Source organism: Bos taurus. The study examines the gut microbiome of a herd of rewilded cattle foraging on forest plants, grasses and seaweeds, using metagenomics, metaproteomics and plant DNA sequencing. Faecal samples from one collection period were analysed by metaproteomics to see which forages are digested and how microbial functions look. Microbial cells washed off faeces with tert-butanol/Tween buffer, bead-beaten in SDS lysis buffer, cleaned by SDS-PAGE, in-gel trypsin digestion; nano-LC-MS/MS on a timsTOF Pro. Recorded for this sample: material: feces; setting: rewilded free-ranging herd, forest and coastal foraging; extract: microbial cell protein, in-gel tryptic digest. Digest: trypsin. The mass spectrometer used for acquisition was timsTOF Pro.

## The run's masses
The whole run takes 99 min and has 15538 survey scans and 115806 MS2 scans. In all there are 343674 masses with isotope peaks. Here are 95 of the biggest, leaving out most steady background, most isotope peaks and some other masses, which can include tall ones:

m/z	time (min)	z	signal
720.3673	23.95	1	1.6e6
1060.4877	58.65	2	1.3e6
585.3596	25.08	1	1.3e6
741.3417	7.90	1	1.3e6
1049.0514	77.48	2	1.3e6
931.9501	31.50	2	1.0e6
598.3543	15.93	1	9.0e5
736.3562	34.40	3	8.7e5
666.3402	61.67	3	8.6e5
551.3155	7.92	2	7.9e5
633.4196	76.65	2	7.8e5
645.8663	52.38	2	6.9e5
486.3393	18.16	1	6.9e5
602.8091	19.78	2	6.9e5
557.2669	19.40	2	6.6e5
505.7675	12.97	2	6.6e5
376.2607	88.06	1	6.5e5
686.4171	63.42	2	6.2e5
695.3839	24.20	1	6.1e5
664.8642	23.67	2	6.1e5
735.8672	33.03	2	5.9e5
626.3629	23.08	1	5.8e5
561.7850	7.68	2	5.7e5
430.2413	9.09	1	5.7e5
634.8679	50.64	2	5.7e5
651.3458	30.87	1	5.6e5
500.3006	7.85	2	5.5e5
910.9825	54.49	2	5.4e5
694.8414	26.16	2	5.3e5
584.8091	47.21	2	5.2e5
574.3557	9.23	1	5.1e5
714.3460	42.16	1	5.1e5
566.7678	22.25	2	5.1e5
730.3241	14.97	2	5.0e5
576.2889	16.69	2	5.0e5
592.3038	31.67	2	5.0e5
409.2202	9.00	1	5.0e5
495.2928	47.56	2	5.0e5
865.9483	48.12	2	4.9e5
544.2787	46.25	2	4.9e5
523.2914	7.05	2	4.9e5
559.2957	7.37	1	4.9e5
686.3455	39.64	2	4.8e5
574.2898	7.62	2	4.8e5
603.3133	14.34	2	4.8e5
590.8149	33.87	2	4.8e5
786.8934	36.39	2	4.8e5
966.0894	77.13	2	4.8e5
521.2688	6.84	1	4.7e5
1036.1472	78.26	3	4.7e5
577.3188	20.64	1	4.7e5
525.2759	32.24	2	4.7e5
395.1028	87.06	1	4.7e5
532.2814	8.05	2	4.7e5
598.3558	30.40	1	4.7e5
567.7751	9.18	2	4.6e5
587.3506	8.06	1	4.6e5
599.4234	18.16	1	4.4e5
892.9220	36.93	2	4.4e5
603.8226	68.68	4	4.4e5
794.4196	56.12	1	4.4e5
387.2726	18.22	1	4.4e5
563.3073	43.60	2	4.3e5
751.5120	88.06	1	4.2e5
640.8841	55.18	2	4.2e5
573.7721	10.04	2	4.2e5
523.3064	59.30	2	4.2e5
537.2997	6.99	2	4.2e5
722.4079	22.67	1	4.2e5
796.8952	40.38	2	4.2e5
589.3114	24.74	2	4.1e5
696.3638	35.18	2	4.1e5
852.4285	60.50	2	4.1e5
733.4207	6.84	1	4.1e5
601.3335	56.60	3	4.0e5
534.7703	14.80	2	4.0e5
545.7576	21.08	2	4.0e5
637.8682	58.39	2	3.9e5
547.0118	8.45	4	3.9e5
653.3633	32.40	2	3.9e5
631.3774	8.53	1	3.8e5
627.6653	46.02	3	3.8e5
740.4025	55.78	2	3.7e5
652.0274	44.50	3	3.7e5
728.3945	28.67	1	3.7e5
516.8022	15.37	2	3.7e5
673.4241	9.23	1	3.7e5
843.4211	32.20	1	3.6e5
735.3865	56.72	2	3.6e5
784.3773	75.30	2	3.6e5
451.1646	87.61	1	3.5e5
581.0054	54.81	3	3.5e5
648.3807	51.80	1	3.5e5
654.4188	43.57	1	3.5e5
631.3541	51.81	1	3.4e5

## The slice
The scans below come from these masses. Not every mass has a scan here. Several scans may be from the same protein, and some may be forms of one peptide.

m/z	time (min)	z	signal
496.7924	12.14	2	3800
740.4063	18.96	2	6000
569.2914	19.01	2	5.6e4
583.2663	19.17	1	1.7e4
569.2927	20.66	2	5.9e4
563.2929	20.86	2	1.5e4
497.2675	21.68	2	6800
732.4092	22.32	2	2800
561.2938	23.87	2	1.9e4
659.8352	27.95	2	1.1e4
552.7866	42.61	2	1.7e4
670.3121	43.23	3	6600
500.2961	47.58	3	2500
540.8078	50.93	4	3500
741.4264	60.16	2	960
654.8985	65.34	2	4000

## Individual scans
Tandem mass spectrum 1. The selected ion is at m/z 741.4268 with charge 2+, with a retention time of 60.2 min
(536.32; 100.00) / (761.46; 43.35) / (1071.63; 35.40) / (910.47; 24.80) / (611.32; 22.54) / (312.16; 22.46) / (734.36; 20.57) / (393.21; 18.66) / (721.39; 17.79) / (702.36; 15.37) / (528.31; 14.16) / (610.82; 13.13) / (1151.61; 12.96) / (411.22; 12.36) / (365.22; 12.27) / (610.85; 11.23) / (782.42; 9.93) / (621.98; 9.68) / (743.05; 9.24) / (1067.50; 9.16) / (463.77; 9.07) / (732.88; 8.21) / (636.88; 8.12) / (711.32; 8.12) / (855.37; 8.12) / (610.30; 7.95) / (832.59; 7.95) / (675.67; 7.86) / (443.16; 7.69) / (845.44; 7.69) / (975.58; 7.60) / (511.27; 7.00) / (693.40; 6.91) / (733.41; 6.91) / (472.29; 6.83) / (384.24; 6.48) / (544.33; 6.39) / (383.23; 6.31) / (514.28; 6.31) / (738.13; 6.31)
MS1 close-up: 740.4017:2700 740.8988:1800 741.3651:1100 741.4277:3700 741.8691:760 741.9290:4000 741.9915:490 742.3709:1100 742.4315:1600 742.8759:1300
Annotated peaks:
312.16	b3
383.23	a4
393.21	b4-H2O
411.22	b4
536.32	y9^2
721.39	b7
761.46	y6
1071.63	y9
Proposed peptide: [Gln->pyro-Glu]-QVTVPNVPIRFTK
Confidence: good

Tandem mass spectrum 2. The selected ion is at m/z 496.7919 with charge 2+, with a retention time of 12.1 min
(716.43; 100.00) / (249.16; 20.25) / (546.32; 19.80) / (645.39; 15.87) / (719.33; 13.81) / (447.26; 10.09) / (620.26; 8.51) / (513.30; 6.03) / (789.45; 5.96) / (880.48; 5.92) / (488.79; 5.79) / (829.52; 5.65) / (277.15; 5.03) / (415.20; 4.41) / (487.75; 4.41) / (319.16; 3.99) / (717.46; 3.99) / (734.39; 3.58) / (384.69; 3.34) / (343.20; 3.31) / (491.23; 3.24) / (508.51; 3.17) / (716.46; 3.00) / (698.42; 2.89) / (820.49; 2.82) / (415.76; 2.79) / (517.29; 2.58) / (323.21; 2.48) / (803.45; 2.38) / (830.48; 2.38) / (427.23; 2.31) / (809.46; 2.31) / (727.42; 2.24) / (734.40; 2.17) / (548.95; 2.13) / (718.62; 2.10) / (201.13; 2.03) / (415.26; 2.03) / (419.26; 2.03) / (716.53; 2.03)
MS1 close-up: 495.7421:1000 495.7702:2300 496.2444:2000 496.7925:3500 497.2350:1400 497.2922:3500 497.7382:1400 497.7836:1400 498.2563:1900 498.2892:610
Annotated peaks:
249.16	a2
277.15	b2
645.39	y7
698.42	y8-H2O
716.43	y8
789.45	b8
Proposed peptide: LYAIGSLAGK
Confidence: good

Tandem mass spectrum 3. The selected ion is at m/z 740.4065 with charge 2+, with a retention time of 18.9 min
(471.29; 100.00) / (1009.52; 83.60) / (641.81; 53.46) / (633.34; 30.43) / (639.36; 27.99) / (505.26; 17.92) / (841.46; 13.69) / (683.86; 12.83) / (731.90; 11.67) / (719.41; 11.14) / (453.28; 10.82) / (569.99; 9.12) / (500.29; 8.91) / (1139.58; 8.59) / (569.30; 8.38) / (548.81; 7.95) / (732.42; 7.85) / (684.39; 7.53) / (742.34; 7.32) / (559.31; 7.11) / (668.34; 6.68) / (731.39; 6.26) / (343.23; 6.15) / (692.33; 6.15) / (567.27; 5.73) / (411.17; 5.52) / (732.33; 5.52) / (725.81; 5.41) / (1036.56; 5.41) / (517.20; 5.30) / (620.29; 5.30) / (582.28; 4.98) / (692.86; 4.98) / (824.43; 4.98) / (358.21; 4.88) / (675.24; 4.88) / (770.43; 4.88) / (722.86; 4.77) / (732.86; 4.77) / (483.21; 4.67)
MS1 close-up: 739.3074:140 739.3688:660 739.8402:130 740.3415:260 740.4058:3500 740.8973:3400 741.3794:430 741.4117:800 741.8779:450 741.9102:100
Annotated peaks:
343.23	b3
358.21	int TKQ
453.28	b4-H2O
471.29	b4
505.26	y9^2
569.30	y10^2
633.34	y11^2
639.36	y6
683.86	y12^2
731.90	prec-NH3^2
824.43	b7-NH3
841.46	b7
1009.52	y9
Proposed peptide: ITKQPW[Oxidation]APPQAAR
Confidence: fair
Lower-ranked matches: ITKQP[Oxidation]WAPPQAAR [speculative]

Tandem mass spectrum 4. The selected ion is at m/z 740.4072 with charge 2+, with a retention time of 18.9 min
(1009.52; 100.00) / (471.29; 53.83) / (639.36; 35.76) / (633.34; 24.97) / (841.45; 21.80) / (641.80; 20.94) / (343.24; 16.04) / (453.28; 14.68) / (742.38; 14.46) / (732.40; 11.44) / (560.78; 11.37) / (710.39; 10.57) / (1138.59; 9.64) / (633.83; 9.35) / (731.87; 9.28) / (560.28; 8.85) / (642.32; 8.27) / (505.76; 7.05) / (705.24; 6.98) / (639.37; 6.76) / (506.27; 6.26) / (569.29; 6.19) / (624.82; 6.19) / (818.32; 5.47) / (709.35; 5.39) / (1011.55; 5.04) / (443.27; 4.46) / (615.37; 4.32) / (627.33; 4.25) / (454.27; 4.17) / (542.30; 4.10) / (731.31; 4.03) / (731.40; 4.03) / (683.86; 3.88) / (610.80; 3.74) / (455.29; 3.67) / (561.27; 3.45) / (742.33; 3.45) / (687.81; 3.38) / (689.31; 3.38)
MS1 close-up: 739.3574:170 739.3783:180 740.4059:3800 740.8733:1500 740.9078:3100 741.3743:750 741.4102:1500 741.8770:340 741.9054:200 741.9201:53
Annotated peaks:
343.24	b3
453.28	b4-H2O
454.27	b4-NH3
471.29	b4
542.30	y5
560.78	y10-NH3^2
569.29	y10^2
624.82	y11-NH3^2
633.34	y11^2
639.36	y6
683.86	y12^2
710.39	y7
731.40	prec-H2O^2
841.45	b7
1009.52	y9
Proposed peptide: ITKQPW[Oxidation]APPQAAR
Confidence: fair
Lower-ranked matches: ITKQP[Oxidation]WAPPQAAR [speculative]

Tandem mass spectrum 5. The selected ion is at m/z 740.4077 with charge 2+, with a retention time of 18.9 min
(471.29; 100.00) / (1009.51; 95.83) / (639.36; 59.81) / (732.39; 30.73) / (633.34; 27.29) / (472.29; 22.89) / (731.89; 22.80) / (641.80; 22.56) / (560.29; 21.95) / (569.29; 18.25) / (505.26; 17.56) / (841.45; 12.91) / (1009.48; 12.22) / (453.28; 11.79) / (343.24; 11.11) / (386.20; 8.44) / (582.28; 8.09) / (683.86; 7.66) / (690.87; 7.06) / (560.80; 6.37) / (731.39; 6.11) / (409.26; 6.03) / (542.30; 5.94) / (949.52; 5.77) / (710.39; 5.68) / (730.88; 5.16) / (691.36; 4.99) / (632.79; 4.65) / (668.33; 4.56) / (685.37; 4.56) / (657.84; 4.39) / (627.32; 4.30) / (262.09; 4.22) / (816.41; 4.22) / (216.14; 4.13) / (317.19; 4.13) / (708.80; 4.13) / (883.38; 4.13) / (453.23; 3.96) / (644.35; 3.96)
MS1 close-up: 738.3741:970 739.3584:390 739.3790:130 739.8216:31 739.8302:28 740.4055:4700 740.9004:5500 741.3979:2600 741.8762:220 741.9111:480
Annotated peaks:
317.19	y3
343.24	b3
453.28	b4-H2O
471.29	b4
505.26	y9^2
542.30	y5
569.29	y10^2
633.34	y11^2
639.36	y6
644.35	b12-H2O^2
683.86	y12^2
710.39	y7
731.39	prec-H2O^2
731.89	prec-NH3^2
732.39	prec-NH3^2 13C
841.45	b7
1009.51	y9
Proposed peptide: ITKQPW[Oxidation]APPQAAR
Confidence: fair
Lower-ranked matches: ITKQP[Oxidation]WAPPQAAR [speculative]

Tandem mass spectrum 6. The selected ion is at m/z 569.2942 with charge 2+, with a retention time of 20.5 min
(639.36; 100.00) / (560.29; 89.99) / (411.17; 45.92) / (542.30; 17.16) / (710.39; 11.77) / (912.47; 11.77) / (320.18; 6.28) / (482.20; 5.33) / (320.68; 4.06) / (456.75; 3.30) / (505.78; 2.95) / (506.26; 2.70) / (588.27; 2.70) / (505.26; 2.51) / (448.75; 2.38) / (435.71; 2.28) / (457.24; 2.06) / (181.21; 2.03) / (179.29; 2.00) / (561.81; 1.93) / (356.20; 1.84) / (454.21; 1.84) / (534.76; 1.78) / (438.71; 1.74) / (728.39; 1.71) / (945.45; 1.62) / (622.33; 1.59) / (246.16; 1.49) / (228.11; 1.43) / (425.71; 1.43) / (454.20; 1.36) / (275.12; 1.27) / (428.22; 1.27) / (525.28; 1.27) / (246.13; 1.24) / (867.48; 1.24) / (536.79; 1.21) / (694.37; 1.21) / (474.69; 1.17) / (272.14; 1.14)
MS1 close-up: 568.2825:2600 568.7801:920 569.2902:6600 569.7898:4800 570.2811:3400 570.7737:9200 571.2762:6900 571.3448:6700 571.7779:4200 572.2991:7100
Annotated peaks:
246.16	y2
320.18	y6^2
411.17	b3-NH3
428.22	y4-NH3
482.20	b4-NH3
505.26	y9^2
525.28	y5-NH3
542.30	y5
560.29	prec-H2O^2
622.33	y6-NH3
639.36	y6
710.39	y7
912.47	y8
945.45	b9-H2O
Proposed peptide: QPW[Oxidation]APPQAAR
Confidence: fair

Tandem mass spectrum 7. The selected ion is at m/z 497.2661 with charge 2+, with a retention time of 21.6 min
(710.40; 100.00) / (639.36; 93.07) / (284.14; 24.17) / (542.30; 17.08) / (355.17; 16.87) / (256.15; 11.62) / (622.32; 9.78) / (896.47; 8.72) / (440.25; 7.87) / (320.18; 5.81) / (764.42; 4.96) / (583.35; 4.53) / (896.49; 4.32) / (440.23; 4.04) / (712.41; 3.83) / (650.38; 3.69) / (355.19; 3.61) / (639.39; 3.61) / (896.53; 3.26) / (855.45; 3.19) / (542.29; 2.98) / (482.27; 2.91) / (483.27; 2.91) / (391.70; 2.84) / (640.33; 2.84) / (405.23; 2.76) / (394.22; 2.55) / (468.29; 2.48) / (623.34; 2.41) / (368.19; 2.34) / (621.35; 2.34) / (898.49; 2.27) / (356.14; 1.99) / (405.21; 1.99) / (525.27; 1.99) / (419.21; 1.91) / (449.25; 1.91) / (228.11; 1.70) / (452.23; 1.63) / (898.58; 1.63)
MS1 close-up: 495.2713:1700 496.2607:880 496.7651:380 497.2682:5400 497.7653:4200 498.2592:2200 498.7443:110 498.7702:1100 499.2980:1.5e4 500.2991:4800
Annotated peaks:
256.15	a2
284.14	b2
320.18	y6^2
355.17	b3
368.19	int PQAA
440.23	y8-NH3^2
452.23	b4
525.27	y5-NH3
542.30	y5
622.32	y6-NH3
639.36	y6
710.40	y7
896.47	y8
Proposed peptide: PWAPPQAAR
Confidence: firm

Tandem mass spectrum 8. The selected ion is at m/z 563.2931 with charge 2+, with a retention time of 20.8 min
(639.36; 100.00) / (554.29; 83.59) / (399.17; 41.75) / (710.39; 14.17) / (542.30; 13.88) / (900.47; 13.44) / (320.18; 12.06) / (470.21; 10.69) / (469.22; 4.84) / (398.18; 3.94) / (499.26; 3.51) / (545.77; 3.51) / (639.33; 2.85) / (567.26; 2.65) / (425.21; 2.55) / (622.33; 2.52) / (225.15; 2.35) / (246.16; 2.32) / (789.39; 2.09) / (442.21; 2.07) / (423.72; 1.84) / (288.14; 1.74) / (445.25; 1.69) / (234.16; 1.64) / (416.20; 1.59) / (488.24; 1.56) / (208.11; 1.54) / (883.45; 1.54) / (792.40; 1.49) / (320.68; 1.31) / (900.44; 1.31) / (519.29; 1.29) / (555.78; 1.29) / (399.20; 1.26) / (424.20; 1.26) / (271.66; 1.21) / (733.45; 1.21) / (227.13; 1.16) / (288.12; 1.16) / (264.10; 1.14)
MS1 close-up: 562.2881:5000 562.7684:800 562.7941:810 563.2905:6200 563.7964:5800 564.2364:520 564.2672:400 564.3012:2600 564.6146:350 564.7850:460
Compared with scan 7, this peptide measures about 132.05 Da heavier. The peaks in common include scan 7's y5, y6, y6^2 and y7.
Annotated peaks:
208.11	b2-H2O
320.18	y6^2
398.18	b3-H2O
399.17	b3-NH3
445.25	y4
469.22	b4-H2O
470.21	b4-NH3
499.26	y9^2
542.30	y5
554.29	prec-H2O^2
567.26	b5-NH3
622.33	y6-NH3
639.36	y6
710.39	y7
900.47	y8
Proposed peptide: QPW[Trp->Kynurenin]APPQAAR
Confidence: good

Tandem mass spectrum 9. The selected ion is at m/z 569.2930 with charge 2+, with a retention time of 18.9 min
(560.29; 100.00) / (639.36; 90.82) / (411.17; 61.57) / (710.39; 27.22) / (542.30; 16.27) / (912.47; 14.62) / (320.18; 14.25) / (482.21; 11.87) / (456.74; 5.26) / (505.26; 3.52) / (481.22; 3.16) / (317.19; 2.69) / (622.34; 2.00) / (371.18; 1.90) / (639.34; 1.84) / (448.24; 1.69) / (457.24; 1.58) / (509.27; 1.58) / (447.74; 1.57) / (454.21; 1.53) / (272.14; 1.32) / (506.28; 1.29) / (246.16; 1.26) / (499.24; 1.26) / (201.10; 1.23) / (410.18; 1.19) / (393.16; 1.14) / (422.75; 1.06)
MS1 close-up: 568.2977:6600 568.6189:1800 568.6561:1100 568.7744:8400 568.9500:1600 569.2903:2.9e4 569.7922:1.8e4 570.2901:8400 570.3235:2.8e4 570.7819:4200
Against scan 8, this peptide measures about 12.00 Da heavier. Shared peaks include scan 8's y5, y6, y6^2 and y7. Shifted by that mass, divided by the ion's charge: scan 8's y8 to 912.47, y9^2 to 505.26.
Annotated peaks:
246.16	y2
317.19	y3
320.18	y6^2
410.18	b3-H2O
411.17	b3-NH3
456.74	y8^2
481.22	b4-H2O
499.24	b4
505.26	y9^2
542.30	y5
560.29	prec-H2O^2
622.34	y6-NH3
639.36	y6
710.39	y7
912.47	y8
Proposed peptide: QPW[Oxidation]APPQAAR
Confidence: fair

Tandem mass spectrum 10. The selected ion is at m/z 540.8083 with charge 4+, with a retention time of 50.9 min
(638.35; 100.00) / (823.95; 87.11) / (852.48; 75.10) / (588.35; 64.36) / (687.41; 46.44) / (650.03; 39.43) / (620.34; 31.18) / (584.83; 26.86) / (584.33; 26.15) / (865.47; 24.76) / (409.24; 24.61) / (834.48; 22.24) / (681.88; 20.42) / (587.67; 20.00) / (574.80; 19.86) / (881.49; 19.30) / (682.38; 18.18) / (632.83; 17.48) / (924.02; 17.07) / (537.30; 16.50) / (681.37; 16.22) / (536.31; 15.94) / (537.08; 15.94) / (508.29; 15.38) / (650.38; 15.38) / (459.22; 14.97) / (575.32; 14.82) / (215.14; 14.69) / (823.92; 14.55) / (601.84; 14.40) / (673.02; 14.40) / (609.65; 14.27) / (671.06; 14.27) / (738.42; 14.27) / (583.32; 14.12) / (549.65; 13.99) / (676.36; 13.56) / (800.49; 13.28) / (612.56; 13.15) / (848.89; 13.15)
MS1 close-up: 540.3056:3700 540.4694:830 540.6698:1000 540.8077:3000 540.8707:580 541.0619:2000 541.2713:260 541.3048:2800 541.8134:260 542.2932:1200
Annotated peaks:
536.31	prec-H2O^4
575.32	y10^2
588.35	y5
650.03	y18^3
681.88	y12^2
687.41	y6
738.42	y13^2
800.49	y7
823.95	y15^2
924.02	y17^2
Proposed peptide: LVTSIGNIVNHDPIVGDRLK
Confidence: good

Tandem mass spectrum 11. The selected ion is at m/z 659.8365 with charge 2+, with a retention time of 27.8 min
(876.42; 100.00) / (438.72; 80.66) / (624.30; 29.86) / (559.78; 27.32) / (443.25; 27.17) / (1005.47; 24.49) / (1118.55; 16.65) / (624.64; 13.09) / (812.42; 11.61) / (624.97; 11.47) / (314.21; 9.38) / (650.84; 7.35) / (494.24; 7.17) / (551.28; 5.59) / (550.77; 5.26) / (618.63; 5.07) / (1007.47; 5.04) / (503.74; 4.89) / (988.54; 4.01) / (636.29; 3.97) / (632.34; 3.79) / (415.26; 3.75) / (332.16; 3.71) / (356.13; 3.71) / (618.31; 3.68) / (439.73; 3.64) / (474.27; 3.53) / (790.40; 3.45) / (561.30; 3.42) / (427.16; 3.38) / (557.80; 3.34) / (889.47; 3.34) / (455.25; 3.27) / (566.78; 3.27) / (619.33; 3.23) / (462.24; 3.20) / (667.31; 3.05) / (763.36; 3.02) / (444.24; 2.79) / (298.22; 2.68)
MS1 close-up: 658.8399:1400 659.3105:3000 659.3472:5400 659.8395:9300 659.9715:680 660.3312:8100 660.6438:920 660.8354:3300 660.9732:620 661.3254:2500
Annotated peaks:
314.21	b3
415.26	a4
438.72	y8^2
443.25	b4
474.27	y4
494.24	y9-H2O^2
550.77	y10-H2O^2
559.78	y10^2
561.30	y5
632.34	y6
650.84	prec-H2O^2
812.42	y8-CH4SO
876.42	y8
1005.47	y9
1118.55	y10
Proposed peptide: TVIEPM[Oxidation]ASEGLR
Confidence: fair

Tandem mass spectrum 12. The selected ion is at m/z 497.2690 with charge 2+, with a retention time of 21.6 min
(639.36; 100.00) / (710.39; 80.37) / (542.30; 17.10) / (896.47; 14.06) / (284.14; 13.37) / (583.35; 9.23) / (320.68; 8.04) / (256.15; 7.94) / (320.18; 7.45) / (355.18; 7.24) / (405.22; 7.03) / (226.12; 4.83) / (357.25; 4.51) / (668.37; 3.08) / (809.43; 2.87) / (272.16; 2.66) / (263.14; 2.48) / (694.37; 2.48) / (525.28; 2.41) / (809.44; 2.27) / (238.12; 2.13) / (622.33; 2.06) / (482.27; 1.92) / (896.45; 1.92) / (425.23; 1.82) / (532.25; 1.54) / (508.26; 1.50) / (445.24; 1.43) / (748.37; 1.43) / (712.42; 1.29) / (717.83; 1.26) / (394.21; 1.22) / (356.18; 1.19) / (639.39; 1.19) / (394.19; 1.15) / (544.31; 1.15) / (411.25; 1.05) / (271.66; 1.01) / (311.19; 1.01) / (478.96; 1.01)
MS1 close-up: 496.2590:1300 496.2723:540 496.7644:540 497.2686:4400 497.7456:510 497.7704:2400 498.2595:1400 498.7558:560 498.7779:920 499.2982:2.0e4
Same precursor as scan 7 and at about the same time. Recurring here: scan 7's b2, b3, y5, y6, y6^2, y7 and y8.
Annotated peaks:
256.15	a2
263.14	y5-NH3^2
271.66	y5^2
284.14	b2
320.18	y6^2
355.18	b3
394.21	int APPQ
525.28	y5-NH3
542.30	y5
622.33	y6-NH3
639.36	y6
710.39	y7
748.37	b7
896.47	y8
Proposed peptide: PWAPPQAAR
Confidence: firm

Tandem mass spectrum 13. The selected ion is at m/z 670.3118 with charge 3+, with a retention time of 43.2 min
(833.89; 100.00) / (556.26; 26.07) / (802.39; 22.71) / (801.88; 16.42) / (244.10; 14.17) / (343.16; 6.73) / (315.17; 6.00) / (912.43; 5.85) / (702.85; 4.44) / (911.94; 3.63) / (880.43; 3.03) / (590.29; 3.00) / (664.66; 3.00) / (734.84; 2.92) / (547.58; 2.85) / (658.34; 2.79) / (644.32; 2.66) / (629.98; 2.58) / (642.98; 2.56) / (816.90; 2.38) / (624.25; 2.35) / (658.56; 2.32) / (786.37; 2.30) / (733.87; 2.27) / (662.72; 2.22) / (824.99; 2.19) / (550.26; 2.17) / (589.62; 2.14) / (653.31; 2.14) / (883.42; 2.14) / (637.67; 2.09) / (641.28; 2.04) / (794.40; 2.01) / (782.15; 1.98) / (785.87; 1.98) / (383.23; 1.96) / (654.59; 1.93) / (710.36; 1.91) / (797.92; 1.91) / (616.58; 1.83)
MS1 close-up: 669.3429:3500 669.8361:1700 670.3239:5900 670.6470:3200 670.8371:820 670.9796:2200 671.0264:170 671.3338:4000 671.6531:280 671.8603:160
Annotated peaks:
244.10	b3
315.17	a4
343.16	b4
653.31	y9^2
702.85	y10-CH4SO^2
734.84	y10^2
833.89	y12^2
883.42	y13^2
911.94	y14^2
912.43	y14^2 13C
Proposed peptide: DAGVPTYM[Oxidation]YEFQYRPR
Confidence: good

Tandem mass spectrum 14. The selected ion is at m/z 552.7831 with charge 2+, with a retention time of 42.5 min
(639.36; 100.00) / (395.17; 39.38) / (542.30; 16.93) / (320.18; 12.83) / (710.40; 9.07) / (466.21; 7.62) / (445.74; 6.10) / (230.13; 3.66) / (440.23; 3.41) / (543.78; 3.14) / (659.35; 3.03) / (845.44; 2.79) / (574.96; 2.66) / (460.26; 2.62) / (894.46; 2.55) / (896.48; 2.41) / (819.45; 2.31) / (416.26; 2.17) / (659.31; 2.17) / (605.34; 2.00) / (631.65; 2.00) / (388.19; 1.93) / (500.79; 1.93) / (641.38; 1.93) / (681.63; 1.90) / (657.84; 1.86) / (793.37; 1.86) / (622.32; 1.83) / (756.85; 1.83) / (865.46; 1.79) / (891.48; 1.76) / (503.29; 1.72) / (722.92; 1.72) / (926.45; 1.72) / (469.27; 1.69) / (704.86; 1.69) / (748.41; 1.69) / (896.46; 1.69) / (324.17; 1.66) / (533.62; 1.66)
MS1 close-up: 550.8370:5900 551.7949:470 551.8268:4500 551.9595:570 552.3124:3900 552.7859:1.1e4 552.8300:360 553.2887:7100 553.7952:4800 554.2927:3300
Relative to scan 8, the neutral mass is about 21.02 Da lighter. The peaks in common include that scan's y5, y6, y6^2 and y7.
Annotated peaks:
320.18	y6^2
395.17	b3
440.23	y8-NH3^2
466.21	b4
542.30	y5
543.78	prec-H2O^2
622.32	y6-NH3
639.36	y6
710.40	y7
896.46	y8
Proposed peptide: [Gln->pyro-Glu]-QPWAPPQAAR
Confidence: good

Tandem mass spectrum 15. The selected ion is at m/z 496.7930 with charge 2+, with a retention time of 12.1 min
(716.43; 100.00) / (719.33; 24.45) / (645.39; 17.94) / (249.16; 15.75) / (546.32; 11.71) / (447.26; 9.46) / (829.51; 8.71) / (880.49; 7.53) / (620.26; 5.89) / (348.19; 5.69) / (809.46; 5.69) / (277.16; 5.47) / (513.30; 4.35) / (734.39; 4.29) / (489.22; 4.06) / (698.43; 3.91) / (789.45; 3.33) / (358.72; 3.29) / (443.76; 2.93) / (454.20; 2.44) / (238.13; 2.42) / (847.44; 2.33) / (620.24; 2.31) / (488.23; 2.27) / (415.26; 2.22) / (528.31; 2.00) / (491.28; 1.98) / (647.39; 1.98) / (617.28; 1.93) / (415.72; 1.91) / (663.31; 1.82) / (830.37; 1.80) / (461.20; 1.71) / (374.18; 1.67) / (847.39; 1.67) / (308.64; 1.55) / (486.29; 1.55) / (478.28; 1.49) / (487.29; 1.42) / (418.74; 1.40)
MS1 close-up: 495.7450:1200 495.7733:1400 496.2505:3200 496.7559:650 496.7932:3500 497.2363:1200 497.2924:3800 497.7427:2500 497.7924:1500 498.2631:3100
Same precursor as scan 2 and at about the same time. The peaks in common include that scan's b2, b8, y7 and y8.
Annotated peaks:
249.16	a2
277.16	b2
348.19	b3
358.72	y8^2
645.39	y7
698.43	y8-H2O
716.43	y8
789.45	b8
Proposed peptide: LYAIGSLAGK
Confidence: fair

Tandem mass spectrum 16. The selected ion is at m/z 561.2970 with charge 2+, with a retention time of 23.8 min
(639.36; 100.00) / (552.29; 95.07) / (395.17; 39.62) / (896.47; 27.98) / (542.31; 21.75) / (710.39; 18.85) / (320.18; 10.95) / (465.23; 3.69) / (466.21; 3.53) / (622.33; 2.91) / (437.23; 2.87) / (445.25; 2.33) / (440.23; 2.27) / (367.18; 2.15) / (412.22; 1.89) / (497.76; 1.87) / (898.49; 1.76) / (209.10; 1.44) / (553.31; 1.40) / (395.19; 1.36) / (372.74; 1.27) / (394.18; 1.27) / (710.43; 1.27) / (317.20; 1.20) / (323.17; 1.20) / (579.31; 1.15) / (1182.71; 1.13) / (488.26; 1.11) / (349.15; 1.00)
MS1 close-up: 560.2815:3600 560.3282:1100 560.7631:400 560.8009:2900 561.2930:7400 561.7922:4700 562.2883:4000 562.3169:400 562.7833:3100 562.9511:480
Relative to scan 8, the neutral mass is about 3.99 Da lighter. Shared peaks include scan 8's y4, y5, y6, y6^2 and y7. Shifted by that mass: that scan's y8 to 896.47.
Annotated peaks:
320.18	y6^2
323.17	int PPQ
395.17	b3-NH3
440.23	y8-NH3^2
445.25	y4
465.23	b4-H2O
466.21	b4-NH3
542.31	y5
552.29	prec-H2O^2
622.33	y6-NH3
639.36	y6
710.39	y7
896.47	y8
Proposed peptide: QPWAPPQAAR
Confidence: firm

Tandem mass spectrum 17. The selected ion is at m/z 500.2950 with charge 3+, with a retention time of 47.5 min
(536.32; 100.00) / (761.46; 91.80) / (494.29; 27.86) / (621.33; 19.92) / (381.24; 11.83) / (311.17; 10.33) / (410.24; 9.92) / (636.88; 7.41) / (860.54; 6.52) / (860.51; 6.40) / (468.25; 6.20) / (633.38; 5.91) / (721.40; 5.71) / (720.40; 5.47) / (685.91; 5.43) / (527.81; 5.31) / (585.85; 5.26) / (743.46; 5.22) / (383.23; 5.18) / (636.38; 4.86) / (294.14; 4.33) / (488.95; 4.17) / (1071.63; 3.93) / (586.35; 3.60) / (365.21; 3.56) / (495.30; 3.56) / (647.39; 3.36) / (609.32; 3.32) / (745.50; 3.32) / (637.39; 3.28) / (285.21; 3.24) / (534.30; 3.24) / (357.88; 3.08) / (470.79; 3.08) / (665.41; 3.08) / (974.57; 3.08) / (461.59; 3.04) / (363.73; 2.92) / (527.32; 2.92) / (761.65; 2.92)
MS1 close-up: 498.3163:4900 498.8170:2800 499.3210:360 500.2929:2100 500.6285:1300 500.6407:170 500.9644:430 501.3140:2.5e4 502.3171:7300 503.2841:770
Against scan 1, the neutral mass is about 17.02 Da heavier. Shared peaks include scan 1's y6, y9 and y9^2.
Annotated peaks:
311.17	b3-H2O
381.24	y6^2
410.24	b4-H2O
494.29	prec-H2O^3
527.32	y9-H2O^2
527.81	y9-NH3^2
534.30	y4-NH3
536.32	y9^2
585.85	y10^2
621.33	b6-H2O
636.38	y11^2
636.88	y11^2 13C
647.39	y5-NH3
685.91	y12^2
720.40	b7-H2O
743.46	y6-H2O
761.46	y6
860.54	y7
974.57	y8
1071.63	y9
Proposed peptide: QVTVPNVPIRFTK
Confidence: firm

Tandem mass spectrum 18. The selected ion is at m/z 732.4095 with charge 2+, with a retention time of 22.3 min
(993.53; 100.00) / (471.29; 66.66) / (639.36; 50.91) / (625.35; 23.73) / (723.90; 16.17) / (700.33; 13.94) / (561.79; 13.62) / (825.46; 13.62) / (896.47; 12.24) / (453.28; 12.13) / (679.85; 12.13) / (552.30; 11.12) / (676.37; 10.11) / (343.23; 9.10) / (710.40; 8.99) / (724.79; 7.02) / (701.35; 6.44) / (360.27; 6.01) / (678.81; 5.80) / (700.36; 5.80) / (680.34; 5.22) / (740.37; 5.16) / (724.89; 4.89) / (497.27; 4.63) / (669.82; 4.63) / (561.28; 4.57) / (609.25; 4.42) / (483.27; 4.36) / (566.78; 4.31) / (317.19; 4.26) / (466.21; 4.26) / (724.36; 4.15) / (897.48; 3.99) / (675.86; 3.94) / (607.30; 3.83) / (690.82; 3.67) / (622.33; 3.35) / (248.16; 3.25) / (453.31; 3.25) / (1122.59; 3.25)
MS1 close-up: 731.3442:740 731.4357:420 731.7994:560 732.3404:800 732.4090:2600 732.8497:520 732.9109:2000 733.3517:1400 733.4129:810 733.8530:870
Relative to scan 16, the neutral mass is about 342.22 Da heavier. Recurring here: that scan's y6, y7 and y8.
Annotated peaks:
317.19	y3
343.23	b3
453.28	b4-H2O
471.29	b4
497.27	y9^2
622.33	y6-NH3
625.35	y11^2
639.36	y6
675.86	y12^2
710.40	y7
723.90	prec-NH3^2
825.46	b7
896.47	y8
993.53	y9
Proposed peptide: ITKQPWAPPQAAR
Confidence: firm

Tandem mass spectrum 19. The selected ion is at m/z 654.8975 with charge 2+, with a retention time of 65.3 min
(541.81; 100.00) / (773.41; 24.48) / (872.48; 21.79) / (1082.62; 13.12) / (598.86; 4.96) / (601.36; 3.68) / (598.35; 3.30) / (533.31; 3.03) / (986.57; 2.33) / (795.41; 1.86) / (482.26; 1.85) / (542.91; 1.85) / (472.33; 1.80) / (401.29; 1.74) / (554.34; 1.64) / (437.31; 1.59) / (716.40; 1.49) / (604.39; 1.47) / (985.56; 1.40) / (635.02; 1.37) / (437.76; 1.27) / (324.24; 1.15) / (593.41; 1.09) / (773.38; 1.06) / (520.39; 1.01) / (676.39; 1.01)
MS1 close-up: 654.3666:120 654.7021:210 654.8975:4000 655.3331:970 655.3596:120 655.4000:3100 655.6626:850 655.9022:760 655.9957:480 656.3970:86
Annotated peaks:
401.29	y3
437.31	b4
472.33	y4
482.26	int PLVGD
533.31	y10-NH3^2
541.81	y10^2
593.41	b6
598.35	y11^2
601.36	y5
716.40	y6
773.41	y7
872.48	y8
985.56	y9
1082.62	y10
Proposed peptide: LLPLVGDEALIR
Confidence: firm

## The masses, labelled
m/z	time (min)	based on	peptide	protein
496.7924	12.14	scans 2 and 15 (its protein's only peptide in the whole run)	LYAIGSLAGK	KLHL21 (rests on one peptide)
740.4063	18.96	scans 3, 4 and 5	ITKQPW[Oxidation]APPQAAR (uncertain)	CATHL1, if the peptide is right
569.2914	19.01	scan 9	QPW[Oxidation]APPQAAR (uncertain)	CATHL1, if the peptide is right
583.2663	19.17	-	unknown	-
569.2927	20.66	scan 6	QPW[Oxidation]APPQAAR (uncertain)	CATHL1, if the peptide is right
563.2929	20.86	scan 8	QPW[Trp->Kynurenin]APPQAAR	CATHL1
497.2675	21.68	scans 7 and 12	PWAPPQAAR	CATHL1
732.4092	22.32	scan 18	ITKQPWAPPQAAR	CATHL1
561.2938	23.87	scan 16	QPWAPPQAAR	CATHL1
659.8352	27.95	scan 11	TVIEPM[Oxidation]ASEGLR (uncertain)	ATP2B1, if the peptide is right
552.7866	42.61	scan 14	[Gln->pyro-Glu]-QPWAPPQAAR	CATHL1
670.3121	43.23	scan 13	DAGVPTYM[Oxidation]YEFQYRPR	BREH1
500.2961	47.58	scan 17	QVTVPNVPIRFTK	ADIPOQ
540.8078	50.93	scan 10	LVTSIGNIVNHDPIVGDRLK	PYGB
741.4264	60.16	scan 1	[Gln->pyro-Glu]-QVTVPNVPIRFTK	ADIPOQ
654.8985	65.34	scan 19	LLPLVGDEALIR	PYGB

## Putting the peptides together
- Scans 7, 8, 12, 14, 16 and 18: 3 peptides of Cathelicidin-1 (CATHL1, P22226). These scans cover residues 132-144 of its 155 residues. Scans 3, 4, 5, 6 and 9 may belong here too.
- Scans 10 and 19: 2 peptides of Glycogen phosphorylase, brain form (PYGB, Q3B7M9). These scans cover residues 522-533 and 623-642 of its 843 residues.